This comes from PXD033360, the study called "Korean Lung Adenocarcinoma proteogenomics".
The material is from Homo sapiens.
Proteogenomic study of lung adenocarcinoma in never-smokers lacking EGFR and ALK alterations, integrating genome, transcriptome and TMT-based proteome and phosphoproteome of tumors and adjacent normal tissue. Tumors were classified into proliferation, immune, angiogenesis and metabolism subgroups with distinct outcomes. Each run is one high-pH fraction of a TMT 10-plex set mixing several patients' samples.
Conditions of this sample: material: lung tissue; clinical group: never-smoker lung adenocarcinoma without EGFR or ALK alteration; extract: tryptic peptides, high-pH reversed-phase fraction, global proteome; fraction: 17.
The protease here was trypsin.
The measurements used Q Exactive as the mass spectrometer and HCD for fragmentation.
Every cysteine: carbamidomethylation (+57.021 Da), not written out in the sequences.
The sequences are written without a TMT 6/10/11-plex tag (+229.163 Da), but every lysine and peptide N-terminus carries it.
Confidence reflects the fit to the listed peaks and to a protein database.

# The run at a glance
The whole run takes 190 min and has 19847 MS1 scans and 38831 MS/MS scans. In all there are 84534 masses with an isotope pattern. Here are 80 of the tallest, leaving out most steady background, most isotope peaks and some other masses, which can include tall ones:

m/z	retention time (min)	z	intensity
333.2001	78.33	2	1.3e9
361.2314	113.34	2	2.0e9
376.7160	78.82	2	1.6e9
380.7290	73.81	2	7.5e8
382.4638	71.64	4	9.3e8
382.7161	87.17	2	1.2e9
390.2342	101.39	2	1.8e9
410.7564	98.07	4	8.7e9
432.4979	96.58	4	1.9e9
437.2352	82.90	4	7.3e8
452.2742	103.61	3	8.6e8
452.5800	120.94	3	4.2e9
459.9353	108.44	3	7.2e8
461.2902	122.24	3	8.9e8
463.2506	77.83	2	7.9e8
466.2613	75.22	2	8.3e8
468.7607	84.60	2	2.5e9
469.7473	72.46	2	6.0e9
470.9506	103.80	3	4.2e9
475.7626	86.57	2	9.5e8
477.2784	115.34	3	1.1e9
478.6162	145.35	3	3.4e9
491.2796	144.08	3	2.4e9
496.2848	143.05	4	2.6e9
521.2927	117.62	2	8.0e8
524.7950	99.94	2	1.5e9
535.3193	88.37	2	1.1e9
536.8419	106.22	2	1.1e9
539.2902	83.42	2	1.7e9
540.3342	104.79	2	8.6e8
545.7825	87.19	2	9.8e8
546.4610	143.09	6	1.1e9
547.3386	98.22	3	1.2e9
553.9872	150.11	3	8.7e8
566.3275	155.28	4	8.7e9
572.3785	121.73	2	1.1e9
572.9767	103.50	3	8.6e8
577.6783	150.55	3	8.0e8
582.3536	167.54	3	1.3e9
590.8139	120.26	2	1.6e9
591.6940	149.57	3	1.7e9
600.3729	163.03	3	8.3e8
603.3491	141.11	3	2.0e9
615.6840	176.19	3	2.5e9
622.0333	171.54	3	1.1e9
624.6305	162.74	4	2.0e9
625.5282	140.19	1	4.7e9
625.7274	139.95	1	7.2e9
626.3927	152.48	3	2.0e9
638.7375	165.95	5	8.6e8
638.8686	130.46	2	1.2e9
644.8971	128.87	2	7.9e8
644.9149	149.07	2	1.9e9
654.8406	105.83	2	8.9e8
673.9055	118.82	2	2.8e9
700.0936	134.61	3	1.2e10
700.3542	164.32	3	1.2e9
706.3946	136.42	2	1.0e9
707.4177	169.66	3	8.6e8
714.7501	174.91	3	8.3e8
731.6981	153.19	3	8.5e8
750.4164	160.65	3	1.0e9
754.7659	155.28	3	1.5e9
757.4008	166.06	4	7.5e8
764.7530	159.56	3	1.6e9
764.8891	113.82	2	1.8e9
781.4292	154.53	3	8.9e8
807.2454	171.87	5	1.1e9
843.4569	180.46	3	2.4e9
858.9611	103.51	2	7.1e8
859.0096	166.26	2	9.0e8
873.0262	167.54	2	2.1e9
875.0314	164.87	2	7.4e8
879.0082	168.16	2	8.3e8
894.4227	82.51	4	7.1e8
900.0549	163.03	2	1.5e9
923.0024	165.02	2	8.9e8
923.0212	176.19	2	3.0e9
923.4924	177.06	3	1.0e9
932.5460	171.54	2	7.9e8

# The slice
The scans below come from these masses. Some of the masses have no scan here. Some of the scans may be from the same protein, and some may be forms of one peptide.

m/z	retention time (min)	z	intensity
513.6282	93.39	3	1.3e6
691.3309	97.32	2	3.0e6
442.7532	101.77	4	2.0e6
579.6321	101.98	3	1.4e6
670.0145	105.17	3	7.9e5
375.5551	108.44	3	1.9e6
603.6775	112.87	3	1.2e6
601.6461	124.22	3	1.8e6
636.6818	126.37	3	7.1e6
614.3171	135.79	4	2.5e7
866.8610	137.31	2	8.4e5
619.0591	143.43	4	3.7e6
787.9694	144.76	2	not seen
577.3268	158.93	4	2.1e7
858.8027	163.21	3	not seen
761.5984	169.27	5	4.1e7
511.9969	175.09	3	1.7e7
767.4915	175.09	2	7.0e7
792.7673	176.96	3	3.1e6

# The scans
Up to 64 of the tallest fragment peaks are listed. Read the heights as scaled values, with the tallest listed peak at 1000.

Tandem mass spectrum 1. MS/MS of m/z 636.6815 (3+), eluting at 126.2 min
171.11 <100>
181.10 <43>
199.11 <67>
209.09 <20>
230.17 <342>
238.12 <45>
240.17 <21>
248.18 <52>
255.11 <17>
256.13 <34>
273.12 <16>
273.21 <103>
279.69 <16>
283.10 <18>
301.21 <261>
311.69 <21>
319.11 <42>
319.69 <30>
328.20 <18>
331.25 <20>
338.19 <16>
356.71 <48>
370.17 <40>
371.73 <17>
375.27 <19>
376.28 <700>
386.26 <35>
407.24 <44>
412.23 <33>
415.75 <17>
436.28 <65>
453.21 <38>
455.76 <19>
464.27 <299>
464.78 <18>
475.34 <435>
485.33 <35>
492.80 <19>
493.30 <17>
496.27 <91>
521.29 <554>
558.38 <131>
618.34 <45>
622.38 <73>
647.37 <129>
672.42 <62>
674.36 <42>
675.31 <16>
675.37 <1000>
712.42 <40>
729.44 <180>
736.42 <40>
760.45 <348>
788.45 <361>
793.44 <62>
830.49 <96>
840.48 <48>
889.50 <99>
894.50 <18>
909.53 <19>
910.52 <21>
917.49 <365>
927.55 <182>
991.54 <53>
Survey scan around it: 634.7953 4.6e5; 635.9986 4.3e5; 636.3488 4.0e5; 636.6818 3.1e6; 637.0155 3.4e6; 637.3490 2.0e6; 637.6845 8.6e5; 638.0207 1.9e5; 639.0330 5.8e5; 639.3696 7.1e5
Ions assigned:
| m/z | ion |
|---|---|
| 171.11 | internal GI |
| 181.10 | internal PT-H2O |
| 199.11 | internal PT |
| 230.17 | cleaved tag |
| 238.12 | internal PTG-H2O |
| 255.11 | internal TGN-H2O |
| 256.13 | internal PTG |
| 273.12 | internal TGN |
| 273.21 | a1 |
| 279.69 | y3-CH4SO(2+) |
| 301.21 | b1 |
| 311.69 | y3(2+) |
| 319.11 | internal GNM(ox) |
| 370.17 | internal PTGN |
| 376.28 | y1 |
| 436.28 | a2 |
| 464.27 | b2 |
| 475.34 | y2 |
| 493.30 | a3 |
| 496.27 | y7(2+) |
| 521.29 | b3 |
| 558.38 | y3-CH4SO |
| 618.34 | b4 |
| 622.38 | y3 |
| 647.37 | a5 |
| 672.42 | y4-CH4SO |
| 675.37 | b5 |
| 729.44 | y5-CH4SO |
| 736.42 | y4 |
| 760.45 | a6 |
| 788.45 | b6 |
| 793.44 | y5 |
| 830.49 | y6-CH4SO |
| 889.50 | a7 |
| 894.50 | y6 |
| 917.49 | b7 |
| 927.55 | y7-CH4SO |
| 991.54 | y7 |
Candidate: AYGPGIEPTGNM(ox)VK
Confidence in the match: high
Competing matches: -
Source protein: Filamin-A (FLNA, P21333)

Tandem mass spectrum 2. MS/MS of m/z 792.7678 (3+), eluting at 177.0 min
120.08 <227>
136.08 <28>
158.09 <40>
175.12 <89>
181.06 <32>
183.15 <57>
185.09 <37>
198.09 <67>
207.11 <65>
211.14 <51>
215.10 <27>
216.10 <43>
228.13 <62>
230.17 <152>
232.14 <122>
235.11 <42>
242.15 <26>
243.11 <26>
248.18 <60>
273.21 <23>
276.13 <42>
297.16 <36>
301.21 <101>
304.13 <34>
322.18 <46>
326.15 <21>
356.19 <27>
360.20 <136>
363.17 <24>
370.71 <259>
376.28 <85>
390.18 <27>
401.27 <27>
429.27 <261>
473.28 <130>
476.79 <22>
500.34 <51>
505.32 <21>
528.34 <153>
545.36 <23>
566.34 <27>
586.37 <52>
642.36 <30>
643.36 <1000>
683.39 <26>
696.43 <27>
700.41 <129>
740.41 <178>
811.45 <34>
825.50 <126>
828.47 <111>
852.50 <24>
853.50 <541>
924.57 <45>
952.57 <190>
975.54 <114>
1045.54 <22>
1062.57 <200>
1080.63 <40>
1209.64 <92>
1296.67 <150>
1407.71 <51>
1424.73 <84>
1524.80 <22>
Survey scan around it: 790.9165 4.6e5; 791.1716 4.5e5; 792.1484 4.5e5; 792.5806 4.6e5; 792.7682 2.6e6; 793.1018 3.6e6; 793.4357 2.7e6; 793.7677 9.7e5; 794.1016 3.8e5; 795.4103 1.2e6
Ions assigned:
| m/z | ion |
|---|---|
| 120.08 | immonium F |
| 158.09 | y1-NH3 |
| 175.12 | y1 |
| 183.15 | internal PL-CO |
| 198.09 | internal QS-H2O |
| 207.11 | internal SF-CO |
| 211.14 | internal PL |
| 215.10 | internal VD |
| 216.10 | internal QS |
| 228.13 | internal QV |
| 230.17 | cleaved tag |
| 232.14 | y2 |
| 235.11 | internal SF |
| 242.15 | internal LQ |
| 243.11 | internal QN |
| 273.21 | a1 |
| 276.13 | internal FQ |
| 301.21 | b1 |
| 356.19 | internal QNL |
| 360.20 | y3 |
| 363.17 | internal QSF |
| 390.18 | internal FQN |
| 401.27 | a2 |
| 429.27 | b2 |
| 473.28 | y4 |
| 500.34 | a3 |
| 528.34 | b3 |
| 586.37 | y5 |
| 643.36 | b4 |
| 683.39 | y6-NH3 |
| 700.41 | y6 |
| 740.41 | b5 |
| 811.45 | y7-NH3 |
| 825.50 | a6 |
| 828.47 | y7 |
| 853.50 | b6 |
| 924.57 | a7 |
| 952.57 | b7 |
| 975.54 | y8 |
| 1045.54 | y9-NH3 |
| 1062.57 | y9 |
| 1080.63 | b8 |
| 1209.64 | y10 |
| 1296.67 | y11 |
| 1407.71 | y12-NH3 |
| 1424.73 | y12 |
Candidate: AQVDPLVQSFSFQNLLQGR
Confidence in the match: high
Competing matches: -
Source protein: Receptor-type tyrosine-protein phosphatase beta (PTPRB, P23467)

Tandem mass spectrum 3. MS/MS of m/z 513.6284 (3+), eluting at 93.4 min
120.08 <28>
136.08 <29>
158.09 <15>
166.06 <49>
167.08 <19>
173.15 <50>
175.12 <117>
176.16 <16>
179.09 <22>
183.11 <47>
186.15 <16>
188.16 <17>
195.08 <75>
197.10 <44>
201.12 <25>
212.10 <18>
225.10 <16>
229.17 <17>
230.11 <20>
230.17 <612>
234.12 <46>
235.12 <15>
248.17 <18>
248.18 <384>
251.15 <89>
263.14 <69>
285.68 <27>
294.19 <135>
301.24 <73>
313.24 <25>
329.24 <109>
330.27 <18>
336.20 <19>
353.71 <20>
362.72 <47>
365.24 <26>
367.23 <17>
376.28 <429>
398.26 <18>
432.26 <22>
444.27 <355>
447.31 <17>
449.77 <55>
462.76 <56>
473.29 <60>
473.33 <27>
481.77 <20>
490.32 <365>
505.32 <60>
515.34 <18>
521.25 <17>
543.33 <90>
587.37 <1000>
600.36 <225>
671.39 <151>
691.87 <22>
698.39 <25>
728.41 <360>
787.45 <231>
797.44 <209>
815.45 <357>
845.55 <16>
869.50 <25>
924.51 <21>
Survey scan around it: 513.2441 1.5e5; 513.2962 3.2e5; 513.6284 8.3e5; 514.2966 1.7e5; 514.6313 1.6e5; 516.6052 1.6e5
Ions assigned:
| m/z | ion |
|---|---|
| 197.10 | internal SH-CO |
| 212.10 | internal PN |
| 225.10 | internal SH |
| 230.17 | cleaved tag |
| 235.12 | internal HP |
| 285.68 | y3-NH3(2+) |
| 294.19 | y3(2+) |
| 301.24 | a1 |
| 329.24 | b1 |
| 362.72 | y4(2+) |
| 376.28 | y1 |
| 444.27 | b2 |
| 473.29 | y2-NH3 |
| 490.32 | y2 |
| 515.34 | a3 |
| 543.33 | b3 |
| 587.37 | y3 |
| 600.36 | b4 |
| 671.39 | b5 |
| 728.41 | b6 |
| 787.45 | a7 |
| 797.44 | b7-H2O |
| 815.45 | b7 |
Candidate: VN(deam)VGAGSHPNK
Confidence in the match: high
Competing matches: -
Source protein: Filamin-A (FLNA, P21333)

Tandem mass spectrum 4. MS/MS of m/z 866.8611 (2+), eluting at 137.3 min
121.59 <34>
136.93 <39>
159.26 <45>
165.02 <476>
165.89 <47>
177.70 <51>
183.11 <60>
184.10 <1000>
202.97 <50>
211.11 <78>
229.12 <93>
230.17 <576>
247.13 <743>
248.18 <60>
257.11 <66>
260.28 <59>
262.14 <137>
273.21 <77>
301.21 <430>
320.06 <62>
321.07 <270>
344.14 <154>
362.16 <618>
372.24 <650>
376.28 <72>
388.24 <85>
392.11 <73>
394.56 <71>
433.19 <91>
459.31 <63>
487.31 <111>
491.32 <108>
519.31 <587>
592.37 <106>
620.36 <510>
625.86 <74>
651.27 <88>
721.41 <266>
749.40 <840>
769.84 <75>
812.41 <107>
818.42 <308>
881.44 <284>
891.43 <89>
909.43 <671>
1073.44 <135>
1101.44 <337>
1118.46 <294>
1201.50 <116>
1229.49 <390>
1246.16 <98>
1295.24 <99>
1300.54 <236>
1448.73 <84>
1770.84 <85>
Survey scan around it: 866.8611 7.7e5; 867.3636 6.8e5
Ions assigned: -
Candidate: none found

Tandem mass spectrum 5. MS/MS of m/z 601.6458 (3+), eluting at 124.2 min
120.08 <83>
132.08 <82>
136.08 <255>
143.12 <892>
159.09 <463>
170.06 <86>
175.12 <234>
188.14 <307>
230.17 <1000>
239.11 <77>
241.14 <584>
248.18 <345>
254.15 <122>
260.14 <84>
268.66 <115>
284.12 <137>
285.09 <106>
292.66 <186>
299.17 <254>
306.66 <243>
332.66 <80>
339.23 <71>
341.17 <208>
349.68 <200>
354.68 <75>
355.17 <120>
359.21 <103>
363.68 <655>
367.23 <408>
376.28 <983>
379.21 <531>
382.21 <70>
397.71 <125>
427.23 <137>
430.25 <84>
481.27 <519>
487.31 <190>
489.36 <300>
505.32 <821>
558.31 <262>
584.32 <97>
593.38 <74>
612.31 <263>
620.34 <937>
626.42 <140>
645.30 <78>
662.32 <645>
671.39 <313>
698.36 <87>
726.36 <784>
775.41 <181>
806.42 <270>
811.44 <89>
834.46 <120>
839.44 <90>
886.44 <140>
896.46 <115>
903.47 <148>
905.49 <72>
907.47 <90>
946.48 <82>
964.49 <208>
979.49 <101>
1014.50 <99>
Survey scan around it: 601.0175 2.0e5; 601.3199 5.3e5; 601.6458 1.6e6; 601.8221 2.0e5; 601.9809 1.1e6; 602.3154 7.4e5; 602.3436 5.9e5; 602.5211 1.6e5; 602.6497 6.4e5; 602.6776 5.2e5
Ions assigned:
| m/z | ion |
|---|---|
| 159.09 | immonium W |
| 230.17 | cleaved tag |
| 241.14 | b2(2+) |
| 306.66 | b3(2+) |
| 339.23 | a1 |
| 354.68 | b4-H2O(2+) |
| 355.17 | b4-NH3(2+) |
| 363.68 | b4(2+) |
| 367.23 | b1 |
| 376.28 | y1 |
| 481.27 | b2 |
| 487.31 | y2-H2O |
| 505.32 | y2 |
| 584.32 | a3 |
| 612.31 | b3 |
| 620.34 | y3 |
| 698.36 | a4 |
| 726.36 | b4 |
| 806.42 | y4 |
| 811.44 | a5 |
| 839.44 | b5 |
| 896.46 | b6 |
| 907.47 | y5 |
| 946.48 | y6-H2O |
| 964.49 | y6 |
| 979.49 | b7-H2O |
Candidate: HNMNIGTWDEK
Confidence in the match: high
Competing matches: -
Source protein: YTH domain-containing family protein 3 (YTHDF3, Q7Z739)

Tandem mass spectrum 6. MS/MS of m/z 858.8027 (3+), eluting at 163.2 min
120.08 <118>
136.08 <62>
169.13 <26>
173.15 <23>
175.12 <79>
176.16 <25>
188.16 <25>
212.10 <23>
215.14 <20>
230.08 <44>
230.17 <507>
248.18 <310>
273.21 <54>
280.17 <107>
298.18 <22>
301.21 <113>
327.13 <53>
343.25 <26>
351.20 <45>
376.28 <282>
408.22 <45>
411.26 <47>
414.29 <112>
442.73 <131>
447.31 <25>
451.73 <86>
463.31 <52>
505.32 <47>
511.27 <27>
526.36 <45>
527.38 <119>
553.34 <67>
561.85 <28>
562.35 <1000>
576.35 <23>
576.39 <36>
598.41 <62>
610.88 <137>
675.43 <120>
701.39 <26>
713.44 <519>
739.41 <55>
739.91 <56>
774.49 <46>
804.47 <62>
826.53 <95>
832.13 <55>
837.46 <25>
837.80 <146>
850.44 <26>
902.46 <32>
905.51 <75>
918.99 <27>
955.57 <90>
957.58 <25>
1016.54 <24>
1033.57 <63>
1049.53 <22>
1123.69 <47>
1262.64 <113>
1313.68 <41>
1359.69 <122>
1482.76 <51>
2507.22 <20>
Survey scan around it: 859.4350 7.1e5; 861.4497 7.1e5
Ions assigned:
| m/z | ion |
|---|---|
| 212.10 | internal PGG |
| 230.08 | internal GGD |
| 230.17 | cleaved tag |
| 273.21 | a1 |
| 301.21 | b1 |
| 327.13 | internal PGGD |
| 376.28 | y1 |
| 414.29 | b2 |
| 505.32 | y2 |
| 527.38 | b3 |
| 598.41 | b4 |
| 675.43 | y4 |
| 713.44 | b5 |
| 804.47 | y5 |
| 905.51 | y6 |
| 955.57 | b7 |
| 1016.54 | y7-NH3 |
| 1033.57 | y7 |
| 1262.64 | y10 |
| 1359.69 | y11 |
Candidate: ALLADLEM(ox)LPGGDQTEIGEK
Confidence in the match: fairly high
Competing matches: -
Source protein: ATP-binding cassette sub-family C member 3 (ABCC3, O15438)

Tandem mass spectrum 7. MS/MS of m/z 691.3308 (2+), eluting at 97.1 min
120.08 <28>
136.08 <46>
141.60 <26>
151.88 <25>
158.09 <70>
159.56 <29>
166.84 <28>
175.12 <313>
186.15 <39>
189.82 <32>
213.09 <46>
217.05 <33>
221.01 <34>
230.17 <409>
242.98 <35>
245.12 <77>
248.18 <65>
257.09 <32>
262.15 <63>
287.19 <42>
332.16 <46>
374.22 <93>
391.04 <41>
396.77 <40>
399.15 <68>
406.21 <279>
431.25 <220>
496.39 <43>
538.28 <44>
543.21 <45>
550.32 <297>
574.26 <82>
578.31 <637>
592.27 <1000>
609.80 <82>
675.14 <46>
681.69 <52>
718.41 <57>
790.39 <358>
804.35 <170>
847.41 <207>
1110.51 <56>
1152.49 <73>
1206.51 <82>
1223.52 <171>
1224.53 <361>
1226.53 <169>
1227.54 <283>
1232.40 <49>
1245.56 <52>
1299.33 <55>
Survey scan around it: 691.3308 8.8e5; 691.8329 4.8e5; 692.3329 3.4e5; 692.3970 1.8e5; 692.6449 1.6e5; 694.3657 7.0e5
Ions assigned:
| m/z | ion |
|---|---|
| 120.08 | immonium F |
| 158.09 | y1-NH3 |
| 175.12 | y1 |
| 213.09 | internal PD |
| 230.17 | cleaved tag |
| 245.12 | y2-NH3 |
| 262.15 | y2 |
| 287.19 | b1 |
| 332.16 | y3-NH3 |
| 374.22 | b2 |
| 399.15 | internal PDGE |
| 406.21 | y4 |
| 431.25 | b3 |
| 543.21 | internal PDGEGS |
| 550.32 | a4 |
| 574.26 | y6-H2O |
| 578.31 | b4 |
| 592.27 | y6 |
| 790.39 | b6 |
| 804.35 | y8 |
| 847.41 | b7 |
Candidate: GSGFPDGEGSSR
Confidence in the match: high
Competing matches: -
Source protein: Leukosialin (SPN, P16150)

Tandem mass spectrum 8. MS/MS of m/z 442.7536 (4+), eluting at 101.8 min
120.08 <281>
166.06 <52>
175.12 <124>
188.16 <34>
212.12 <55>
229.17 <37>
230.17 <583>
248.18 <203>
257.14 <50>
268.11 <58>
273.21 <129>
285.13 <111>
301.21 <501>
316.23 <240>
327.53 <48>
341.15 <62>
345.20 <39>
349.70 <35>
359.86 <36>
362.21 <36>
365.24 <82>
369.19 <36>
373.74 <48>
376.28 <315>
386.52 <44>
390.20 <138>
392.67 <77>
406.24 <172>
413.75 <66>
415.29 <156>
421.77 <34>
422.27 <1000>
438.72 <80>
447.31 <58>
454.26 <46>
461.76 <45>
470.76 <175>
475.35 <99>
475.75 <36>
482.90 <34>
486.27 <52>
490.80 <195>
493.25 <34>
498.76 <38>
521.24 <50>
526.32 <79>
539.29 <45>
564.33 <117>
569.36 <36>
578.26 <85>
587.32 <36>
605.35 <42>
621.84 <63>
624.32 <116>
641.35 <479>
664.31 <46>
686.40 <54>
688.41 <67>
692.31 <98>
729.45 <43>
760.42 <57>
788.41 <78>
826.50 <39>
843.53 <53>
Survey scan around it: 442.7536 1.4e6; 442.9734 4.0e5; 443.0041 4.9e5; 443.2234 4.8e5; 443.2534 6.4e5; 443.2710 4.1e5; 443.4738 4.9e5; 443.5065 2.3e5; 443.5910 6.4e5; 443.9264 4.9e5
Ions assigned:
| m/z | ion |
|---|---|
| 120.08 | immonium F |
| 230.17 | cleaved tag |
| 257.14 | internal FH-CO |
| 273.21 | a1 |
| 285.13 | internal FH |
| 301.21 | b1 |
| 316.23 | y3(2+) |
| 327.53 | y6(3+) |
| 341.15 | internal PQD |
| 369.19 | internal PDR |
| 373.74 | y4(2+) |
| 376.28 | y1 |
| 413.75 | y5-NH3(2+) |
| 422.27 | y5(2+) |
| 475.35 | y2 |
| 490.80 | y6(2+) |
| 526.32 | b3 |
| 564.33 | y7(2+) |
| 621.84 | y8(2+) |
| 624.32 | b4-NH3 |
| 641.35 | b4 |
| 729.45 | y4-NH3 |
| 760.42 | a5 |
| 788.41 | b5 |
| 826.50 | y5-NH3 |
| 843.53 | y5 |
Candidate: APQDFHPDRVK
Confidence in the match: high
Competing matches: -
Source protein: Filamin-A (FLNA, P21333)

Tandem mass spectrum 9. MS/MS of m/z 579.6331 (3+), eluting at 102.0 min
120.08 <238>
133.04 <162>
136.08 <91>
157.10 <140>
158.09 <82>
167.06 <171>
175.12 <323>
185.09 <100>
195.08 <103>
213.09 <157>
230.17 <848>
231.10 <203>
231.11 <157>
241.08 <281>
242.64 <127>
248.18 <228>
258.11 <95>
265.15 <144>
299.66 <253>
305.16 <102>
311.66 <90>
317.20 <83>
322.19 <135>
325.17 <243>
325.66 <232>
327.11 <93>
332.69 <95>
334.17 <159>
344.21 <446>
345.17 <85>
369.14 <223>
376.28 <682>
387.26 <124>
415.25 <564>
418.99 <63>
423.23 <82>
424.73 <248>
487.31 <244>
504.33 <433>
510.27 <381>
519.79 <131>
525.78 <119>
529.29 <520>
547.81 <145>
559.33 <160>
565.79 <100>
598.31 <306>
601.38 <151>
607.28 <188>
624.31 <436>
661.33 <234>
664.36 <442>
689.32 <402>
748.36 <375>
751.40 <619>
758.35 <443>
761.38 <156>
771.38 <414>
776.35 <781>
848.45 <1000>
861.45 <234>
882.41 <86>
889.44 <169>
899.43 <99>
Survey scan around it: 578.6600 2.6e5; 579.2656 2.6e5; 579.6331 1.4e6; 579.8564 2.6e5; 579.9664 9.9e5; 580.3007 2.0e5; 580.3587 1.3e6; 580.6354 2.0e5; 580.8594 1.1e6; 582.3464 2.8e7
Ions assigned:
| m/z | ion |
|---|---|
| 133.04 | immonium C(cam) |
| 157.10 | internal PS-CO |
| 185.09 | internal PS |
| 230.17 | cleaved tag |
| 332.69 | y3(2+) |
| 344.21 | b1 |
| 376.28 | y1 |
| 387.26 | a2 |
| 415.25 | b2 |
| 424.73 | y5(2+) |
| 487.31 | y2-NH3 |
| 504.33 | y2 |
| 529.29 | b3 |
| 661.33 | a4 |
| 664.36 | y3 |
| 689.32 | b4 |
| 748.36 | a5 |
| 751.40 | y4 |
| 758.35 | b5-H2O |
| 776.35 | b5 |
| 848.45 | y5 |
| 861.45 | a6 |
| 889.44 | b6 |
Candidate: NANCSLPSCQK
Confidence in the match: high
Competing matches: -
Source protein: Histone acetyltransferase p300 (EP300, Q09472) (or a close relative)

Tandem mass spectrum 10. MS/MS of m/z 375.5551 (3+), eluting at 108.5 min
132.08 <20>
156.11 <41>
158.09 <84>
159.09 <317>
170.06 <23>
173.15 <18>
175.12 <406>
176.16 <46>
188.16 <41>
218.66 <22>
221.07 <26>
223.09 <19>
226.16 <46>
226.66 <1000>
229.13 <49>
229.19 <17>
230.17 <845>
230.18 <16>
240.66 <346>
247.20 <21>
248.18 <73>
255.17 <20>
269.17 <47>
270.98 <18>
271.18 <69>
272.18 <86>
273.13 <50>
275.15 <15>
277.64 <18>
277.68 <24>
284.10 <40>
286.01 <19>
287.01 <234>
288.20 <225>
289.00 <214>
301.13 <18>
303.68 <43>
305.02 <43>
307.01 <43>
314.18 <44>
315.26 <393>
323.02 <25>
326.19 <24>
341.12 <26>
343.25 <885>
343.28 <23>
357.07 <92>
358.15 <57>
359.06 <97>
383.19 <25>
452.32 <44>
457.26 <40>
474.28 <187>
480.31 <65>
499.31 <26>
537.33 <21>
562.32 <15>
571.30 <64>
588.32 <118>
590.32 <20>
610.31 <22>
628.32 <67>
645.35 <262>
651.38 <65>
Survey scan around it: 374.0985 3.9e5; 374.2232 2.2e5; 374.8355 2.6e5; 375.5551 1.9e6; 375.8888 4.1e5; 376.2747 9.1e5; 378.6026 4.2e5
Ions assigned:
| m/z | ion |
|---|---|
| 158.09 | y1-NH3 |
| 159.09 | immonium W |
| 175.12 | y1 |
| 229.13 | y3-NH3(2+) |
| 230.17 | cleaved tag |
| 240.66 | b2(2+) |
| 269.17 | b3(2+) |
| 271.18 | y2-NH3 |
| 273.13 | internal NW-CO |
| 288.20 | y2 |
| 301.13 | internal NW |
| 315.26 | a1 |
| 326.19 | b4(2+) |
| 343.25 | b1 |
| 358.15 | internal GNW |
| 383.19 | y6-NH3(2+) |
| 452.32 | a2 |
| 457.26 | y3-NH3 |
| 474.28 | y3 |
| 480.31 | b2 |
| 537.33 | b3 |
| 571.30 | y4-NH3 |
| 588.32 | y4 |
| 628.32 | y5-NH3 |
| 645.35 | y5 |
| 651.38 | b4 |
Candidate: LHGNWIR
Confidence in the match: high
Competing matches: -
Source protein: GPI ethanolamine phosphate transferase 2, catalytic subunit (PIGG, Q5H8A4)

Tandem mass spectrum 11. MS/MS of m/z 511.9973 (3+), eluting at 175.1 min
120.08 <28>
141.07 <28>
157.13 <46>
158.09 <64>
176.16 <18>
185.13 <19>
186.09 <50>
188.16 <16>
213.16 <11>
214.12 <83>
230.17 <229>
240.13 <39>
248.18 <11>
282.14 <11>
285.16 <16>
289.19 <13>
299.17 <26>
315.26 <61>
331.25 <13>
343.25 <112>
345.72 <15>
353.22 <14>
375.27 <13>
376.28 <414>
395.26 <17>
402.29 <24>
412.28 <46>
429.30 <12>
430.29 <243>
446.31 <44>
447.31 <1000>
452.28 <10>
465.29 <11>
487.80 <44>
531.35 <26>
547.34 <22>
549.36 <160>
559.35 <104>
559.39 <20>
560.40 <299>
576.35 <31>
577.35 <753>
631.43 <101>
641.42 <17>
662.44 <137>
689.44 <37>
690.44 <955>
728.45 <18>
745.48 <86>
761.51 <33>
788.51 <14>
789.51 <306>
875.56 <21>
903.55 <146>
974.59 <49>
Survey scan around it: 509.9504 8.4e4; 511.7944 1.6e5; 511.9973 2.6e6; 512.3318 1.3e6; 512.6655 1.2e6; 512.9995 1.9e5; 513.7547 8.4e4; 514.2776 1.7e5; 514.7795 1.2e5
Ions assigned:
| m/z | ion |
|---|---|
| 120.08 | immonium F |
| 157.13 | internal AL-CO |
| 158.09 | internal NA-CO |
| 185.13 | internal AL |
| 186.09 | internal NA |
| 213.16 | internal LV |
| 214.12 | internal VN |
| 230.17 | cleaved tag |
| 285.16 | internal VNA |
| 299.17 | internal NAL |
| 315.26 | a1 |
| 343.25 | b1 |
| 376.28 | y1 |
| 402.29 | a2 |
| 412.28 | b2-H2O |
| 429.30 | y2-H2O |
| 430.29 | b2 |
| 447.31 | y2 |
| 549.36 | a3 |
| 559.35 | b3-H2O |
| 560.40 | y3 |
| 577.35 | b3 |
| 631.43 | y4 |
| 662.44 | a4 |
| 690.44 | b4 |
| 728.45 | y5-NH3 |
| 745.48 | y5 |
| 761.51 | a5 |
| 789.51 | b5 |
| 875.56 | a6 |
| 903.55 | b6 |
| 974.59 | b7 |
Candidate: LSFLVNALAK
Confidence in the match: high
Competing matches: -
Source protein: BPI fold-containing family B member 1 (BPIFB1, Q8TDL5)

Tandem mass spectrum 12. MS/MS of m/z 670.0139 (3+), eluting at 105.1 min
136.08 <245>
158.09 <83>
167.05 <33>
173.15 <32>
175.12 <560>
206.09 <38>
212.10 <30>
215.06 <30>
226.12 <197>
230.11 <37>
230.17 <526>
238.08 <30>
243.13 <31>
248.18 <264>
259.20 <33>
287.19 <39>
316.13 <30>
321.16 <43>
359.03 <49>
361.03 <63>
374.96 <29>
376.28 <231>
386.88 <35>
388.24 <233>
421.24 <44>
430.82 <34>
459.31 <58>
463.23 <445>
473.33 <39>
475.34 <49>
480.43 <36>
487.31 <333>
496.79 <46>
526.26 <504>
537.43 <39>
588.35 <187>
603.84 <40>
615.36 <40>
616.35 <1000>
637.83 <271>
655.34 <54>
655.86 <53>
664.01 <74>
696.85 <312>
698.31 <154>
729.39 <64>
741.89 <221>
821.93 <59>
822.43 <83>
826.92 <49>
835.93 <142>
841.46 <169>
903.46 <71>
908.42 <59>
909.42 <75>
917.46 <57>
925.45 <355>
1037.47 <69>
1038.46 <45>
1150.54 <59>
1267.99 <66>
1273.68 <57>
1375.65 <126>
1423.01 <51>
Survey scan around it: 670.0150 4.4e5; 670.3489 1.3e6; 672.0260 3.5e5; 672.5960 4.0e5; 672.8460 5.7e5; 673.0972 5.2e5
Ions assigned:
| m/z | ion |
|---|---|
| 136.08 | immonium Y |
| 158.09 | y1-NH3 |
| 175.12 | y1 |
| 226.12 | internal PQ |
| 230.17 | cleaved tag |
| 243.13 | internal LE |
| 259.20 | a1 |
| 287.19 | b1 |
| 321.16 | y2-NH3 |
| 388.24 | b2 |
| 459.31 | a3 |
| 463.23 | y8(2+) |
| 487.31 | b3 |
| 526.26 | y4 |
| 588.35 | a4 |
| 616.35 | b4 |
| 655.86 | b10(2+) |
| 664.01 | p-H2O(3+) |
| 696.85 | y12(2+) |
| 698.31 | y6 |
| 741.89 | b12(2+) |
| 826.92 | b14-H2O(2+) |
| 835.93 | b14(2+) |
| 841.46 | b6 |
| 908.42 | y8-NH3 |
| 917.46 | b15(2+) |
| 925.45 | y8 |
| 1037.47 | y9-NH3 |
| 1150.54 | y10-NH3 |
| 1375.65 | y12-NH3 |
Candidate: GTVEPQLEARGDSTYR
Confidence in the match: high
Competing matches: -
Source protein: Filamin-A (FLNA, P21333)

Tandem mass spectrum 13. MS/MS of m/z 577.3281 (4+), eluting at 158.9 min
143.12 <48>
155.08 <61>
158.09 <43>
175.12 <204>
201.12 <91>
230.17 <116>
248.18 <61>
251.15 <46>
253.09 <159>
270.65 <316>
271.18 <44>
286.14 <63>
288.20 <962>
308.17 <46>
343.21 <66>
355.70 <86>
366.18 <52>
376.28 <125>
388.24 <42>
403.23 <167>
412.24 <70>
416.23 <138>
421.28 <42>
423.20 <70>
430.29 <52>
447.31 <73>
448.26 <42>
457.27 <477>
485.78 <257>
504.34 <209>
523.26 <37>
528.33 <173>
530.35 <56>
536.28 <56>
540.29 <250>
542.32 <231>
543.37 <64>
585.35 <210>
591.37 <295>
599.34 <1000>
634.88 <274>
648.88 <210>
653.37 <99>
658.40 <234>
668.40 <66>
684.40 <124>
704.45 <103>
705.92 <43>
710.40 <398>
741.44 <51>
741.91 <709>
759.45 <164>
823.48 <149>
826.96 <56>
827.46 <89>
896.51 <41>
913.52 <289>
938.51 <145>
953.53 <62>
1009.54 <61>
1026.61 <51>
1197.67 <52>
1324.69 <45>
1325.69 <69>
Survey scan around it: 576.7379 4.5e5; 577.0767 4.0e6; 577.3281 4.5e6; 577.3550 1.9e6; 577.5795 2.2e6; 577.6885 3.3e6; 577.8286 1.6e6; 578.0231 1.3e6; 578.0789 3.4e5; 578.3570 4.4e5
Ions assigned:
| m/z | ion |
|---|---|
| 158.09 | y1-NH3 |
| 175.12 | y1 |
| 230.17 | cleaved tag |
| 251.15 | internal LH |
| 253.09 | internal HD |
| 270.65 | y4(2+) |
| 271.18 | y2-NH3 |
| 286.14 | internal IDG |
| 288.20 | y2 |
| 308.17 | internal GLH |
| 343.21 | b4(2+) |
| 355.70 | y6(2+) |
| 366.18 | internal LHD |
| 388.24 | a2 |
| 403.23 | y3 |
| 412.24 | y7(2+) |
| 416.23 | b2 |
| 423.20 | internal GLHD |
| 457.27 | b6(2+) |
| 485.78 | b7(2+) |
| 523.26 | y4-NH3 |
| 540.29 | y4 |
| 542.32 | b8(2+) |
| 599.34 | b9(2+) |
| 648.88 | b10(2+) |
| 653.37 | y5 |
| 668.40 | b4-NH3 |
| 684.40 | b11(2+) |
| 710.40 | y6 |
| 741.91 | b12(2+) |
| 823.48 | y7 |
| 826.96 | b14(2+) |
| 827.46 | b14(2+) isotope |
| 896.51 | b6-NH3 |
| 938.51 | y8 |
| 953.53 | b7-NH3 |
| 1009.54 | y9 |
| 1197.67 | b9 |
Candidate: GEIRIDGLNVADIGLHDLR via the M+1 peak
Confidence in the match: high
Competing matches: -
Source protein: ATP-binding cassette sub-family C member 3 (ABCC3, O15438)

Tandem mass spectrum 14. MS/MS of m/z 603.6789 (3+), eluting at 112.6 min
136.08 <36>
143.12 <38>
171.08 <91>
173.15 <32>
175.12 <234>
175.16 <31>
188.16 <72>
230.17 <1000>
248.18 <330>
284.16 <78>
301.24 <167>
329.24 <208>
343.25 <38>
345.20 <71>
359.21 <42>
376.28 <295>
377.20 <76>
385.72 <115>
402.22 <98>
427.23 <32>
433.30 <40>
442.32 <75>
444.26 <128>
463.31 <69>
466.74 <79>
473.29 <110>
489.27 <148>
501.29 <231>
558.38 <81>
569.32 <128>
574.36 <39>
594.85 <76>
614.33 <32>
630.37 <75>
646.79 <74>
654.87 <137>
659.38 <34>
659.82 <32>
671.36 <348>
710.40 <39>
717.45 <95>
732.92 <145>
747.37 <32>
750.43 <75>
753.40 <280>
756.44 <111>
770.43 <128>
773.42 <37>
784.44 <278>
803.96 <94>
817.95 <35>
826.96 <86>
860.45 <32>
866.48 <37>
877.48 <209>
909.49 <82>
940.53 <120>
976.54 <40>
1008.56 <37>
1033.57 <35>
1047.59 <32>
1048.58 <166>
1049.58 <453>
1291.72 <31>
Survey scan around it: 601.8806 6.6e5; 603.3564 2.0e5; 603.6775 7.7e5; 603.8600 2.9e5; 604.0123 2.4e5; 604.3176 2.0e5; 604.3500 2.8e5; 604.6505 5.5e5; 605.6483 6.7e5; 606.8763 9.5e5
Ions assigned:
| m/z | ion |
|---|---|
| 175.12 | y1 |
| 230.17 | cleaved tag |
| 284.16 | internal P(ox)GL |
| 345.20 | b1 |
| 377.20 | y7-NH3(2+) |
| 385.72 | y7(2+) |
| 402.22 | b2 |
| 427.23 | y4-NH3 |
| 444.26 | y4 |
| 473.29 | a3 |
| 501.29 | b3 |
| 614.33 | b4 |
| 654.87 | y13(2+) |
| 671.36 | b5 |
| 732.92 | y15(2+) |
| 753.40 | y7-NH3 |
| 756.44 | a6 |
| 770.43 | y7 |
| 784.44 | b6 |
| 817.95 | b15(2+) |
| 909.49 | y9-NH3 |
| 940.53 | b8 |
| 1008.56 | y10-NH3 |
| 1291.72 | y13-NH3 |
Candidate: DGVP(ox)GLVGVP(ox)GRP(ox)GVR
Confidence in the match: medium
Competing matches: -
Source protein: Collagen alpha-1(XXI) chain (COL21A1, Q96P44), if the peptide is right

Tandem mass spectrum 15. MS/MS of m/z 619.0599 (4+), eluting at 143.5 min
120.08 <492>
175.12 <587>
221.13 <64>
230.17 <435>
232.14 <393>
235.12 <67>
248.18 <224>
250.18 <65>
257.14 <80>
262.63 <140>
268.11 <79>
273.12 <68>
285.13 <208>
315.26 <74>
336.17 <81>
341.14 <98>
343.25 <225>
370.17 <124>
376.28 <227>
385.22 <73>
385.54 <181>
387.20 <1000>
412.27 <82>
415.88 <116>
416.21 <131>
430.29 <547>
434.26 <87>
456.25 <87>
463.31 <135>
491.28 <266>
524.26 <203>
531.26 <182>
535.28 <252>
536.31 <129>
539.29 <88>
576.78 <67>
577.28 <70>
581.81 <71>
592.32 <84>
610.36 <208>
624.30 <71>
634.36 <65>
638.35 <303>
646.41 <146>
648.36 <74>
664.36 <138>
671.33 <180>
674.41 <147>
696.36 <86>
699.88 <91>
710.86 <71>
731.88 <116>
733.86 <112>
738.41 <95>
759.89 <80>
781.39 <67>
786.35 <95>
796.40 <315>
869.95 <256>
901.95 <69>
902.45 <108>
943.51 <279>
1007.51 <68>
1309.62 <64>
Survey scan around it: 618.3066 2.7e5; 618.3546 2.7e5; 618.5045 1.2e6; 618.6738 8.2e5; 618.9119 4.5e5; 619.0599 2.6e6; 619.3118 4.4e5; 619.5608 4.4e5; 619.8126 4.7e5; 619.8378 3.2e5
Ions assigned:
| m/z | ion |
|---|---|
| 120.08 | immonium F |
| 175.12 | y1 |
| 230.17 | cleaved tag |
| 235.12 | internal HP |
| 257.14 | internal FH-CO |
| 262.63 | y4(2+) |
| 273.12 | y2-NH3 |
| 285.13 | internal FH |
| 315.26 | a1 |
| 336.17 | y5(2+) |
| 341.14 | internal PQD |
| 343.25 | b1 |
| 370.17 | y3-NH3 |
| 385.22 | internal DIR |
| 387.20 | y3 |
| 412.27 | b2-H2O |
| 430.29 | b2 |
| 456.25 | internal ADIR |
| 524.26 | y4 |
| 646.41 | a4 |
| 671.33 | y5 |
| 674.41 | b4 |
| 696.36 | b10(2+) |
| 731.88 | b11(2+) |
| 733.86 | y12(2+) |
| 786.35 | y6 |
| 901.95 | b14(2+) |
| 902.45 | b14(2+) isotope |
| 943.51 | b7-CH4SO |
| 1007.51 | b7 |
Candidate: LSPFM(ox)ADIRDAPQDFHPDR
Confidence in the match: high
Competing matches: -
Source protein: Filamin-A (FLNA, P21333)

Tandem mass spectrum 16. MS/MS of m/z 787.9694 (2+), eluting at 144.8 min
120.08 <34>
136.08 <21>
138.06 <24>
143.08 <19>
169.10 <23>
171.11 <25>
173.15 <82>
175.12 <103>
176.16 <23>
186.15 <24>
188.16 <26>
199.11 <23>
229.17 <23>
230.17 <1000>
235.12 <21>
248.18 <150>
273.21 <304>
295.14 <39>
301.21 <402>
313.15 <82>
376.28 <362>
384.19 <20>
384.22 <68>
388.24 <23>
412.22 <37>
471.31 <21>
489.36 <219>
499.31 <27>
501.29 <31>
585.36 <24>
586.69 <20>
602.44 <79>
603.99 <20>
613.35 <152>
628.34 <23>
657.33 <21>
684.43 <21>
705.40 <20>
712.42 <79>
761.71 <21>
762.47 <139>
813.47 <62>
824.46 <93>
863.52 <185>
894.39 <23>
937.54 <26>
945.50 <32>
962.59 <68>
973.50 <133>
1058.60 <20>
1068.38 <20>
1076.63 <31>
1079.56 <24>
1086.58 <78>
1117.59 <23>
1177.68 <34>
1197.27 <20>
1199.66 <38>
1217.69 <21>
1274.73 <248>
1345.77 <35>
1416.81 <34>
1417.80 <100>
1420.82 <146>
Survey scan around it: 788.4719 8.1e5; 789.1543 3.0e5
Ions assigned:
| m/z | ion |
|---|---|
| 171.11 | internal PT-CO |
| 199.11 | internal PT |
| 230.17 | cleaved tag |
| 273.21 | a1 |
| 295.14 | internal PTN-H2O |
| 301.21 | b1 |
| 313.15 | internal PTN |
| 376.28 | y1 |
| 412.22 | internal PTNV |
| 471.31 | a3 |
| 489.36 | y2 |
| 499.31 | b3 |
| 585.36 | a4 |
| 602.44 | y3 |
| 613.35 | b4 |
| 684.43 | a5 |
| 712.42 | b5 |
| 762.47 | y4 |
| 813.47 | b6 |
| 863.52 | y5 |
| 945.50 | a7 |
| 962.59 | y6 |
| 973.50 | b7 |
| 1076.63 | y7 |
| 1086.58 | b8 |
| 1177.68 | y8 |
| 1199.66 | b9 |
| 1274.73 | y9 |
Candidate: APTNVTCILK
Confidence in the match: high
Competing matches: -
Source protein: von Willebrand factor A domain-containing protein 8 (VWA8, A3KMH1)

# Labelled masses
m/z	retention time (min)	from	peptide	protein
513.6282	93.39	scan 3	VN(deam)VGAGSHPNK	FLNA
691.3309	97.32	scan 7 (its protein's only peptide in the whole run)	GSGFPDGEGSSR	SPN (rests on one peptide)
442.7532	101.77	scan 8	APQDFHPDRVK	FLNA
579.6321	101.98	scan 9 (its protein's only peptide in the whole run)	NANCSLPSCQK	EP300 (or a close relative) (rests on one peptide)
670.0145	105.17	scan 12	GTVEPQLEARGDSTYR	FLNA
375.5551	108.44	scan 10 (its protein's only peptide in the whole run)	LHGNWIR	PIGG (rests on one peptide)
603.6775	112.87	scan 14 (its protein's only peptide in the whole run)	DGVP(ox)GLVGVP(ox)GRP(ox)GVR (uncertain)	COL21A1, if the peptide is right (rests on one peptide)
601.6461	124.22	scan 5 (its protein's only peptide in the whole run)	HNMNIGTWDEK	YTHDF3 (rests on one peptide)
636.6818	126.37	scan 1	AYGPGIEPTGNM(ox)VK	FLNA
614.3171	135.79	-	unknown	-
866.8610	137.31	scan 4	unknown	-
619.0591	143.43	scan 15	LSPFM(ox)ADIRDAPQDFHPDR	FLNA
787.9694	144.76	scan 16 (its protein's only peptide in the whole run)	APTNVTCILK	VWA8 (rests on one peptide)
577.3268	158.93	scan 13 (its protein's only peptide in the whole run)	GEIRIDGLNVADIGLHDLR via the M+1 peak	ABCC3 (rests on one peptide)
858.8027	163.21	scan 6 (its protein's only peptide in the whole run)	ALLADLEM(ox)LPGGDQTEIGEK	ABCC3 (rests on one peptide)
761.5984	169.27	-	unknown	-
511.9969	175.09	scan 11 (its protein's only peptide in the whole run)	LSFLVNALAK	BPIFB1 (rests on one peptide)
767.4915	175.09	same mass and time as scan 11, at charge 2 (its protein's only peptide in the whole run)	LSFLVNALAK	BPIFB1 (rests on one peptide)
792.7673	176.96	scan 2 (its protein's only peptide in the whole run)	AQVDPLVQSFSFQNLLQGR	PTPRB (rests on one peptide)

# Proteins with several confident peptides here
- Scans 1, 3, 8, 12 and 15: 5 peptides of Filamin-A (FLNA, P21333). These scans cover residues 286-299, 428-443, 656-676 and 761-771 of its 2647 residues.
- Scans 6 and 13: 2 peptides of ATP-binding cassette sub-family C member 3 (ABCC3, O15438). These scans cover residues 728-747 and 1345-1363 of its 1527 residues.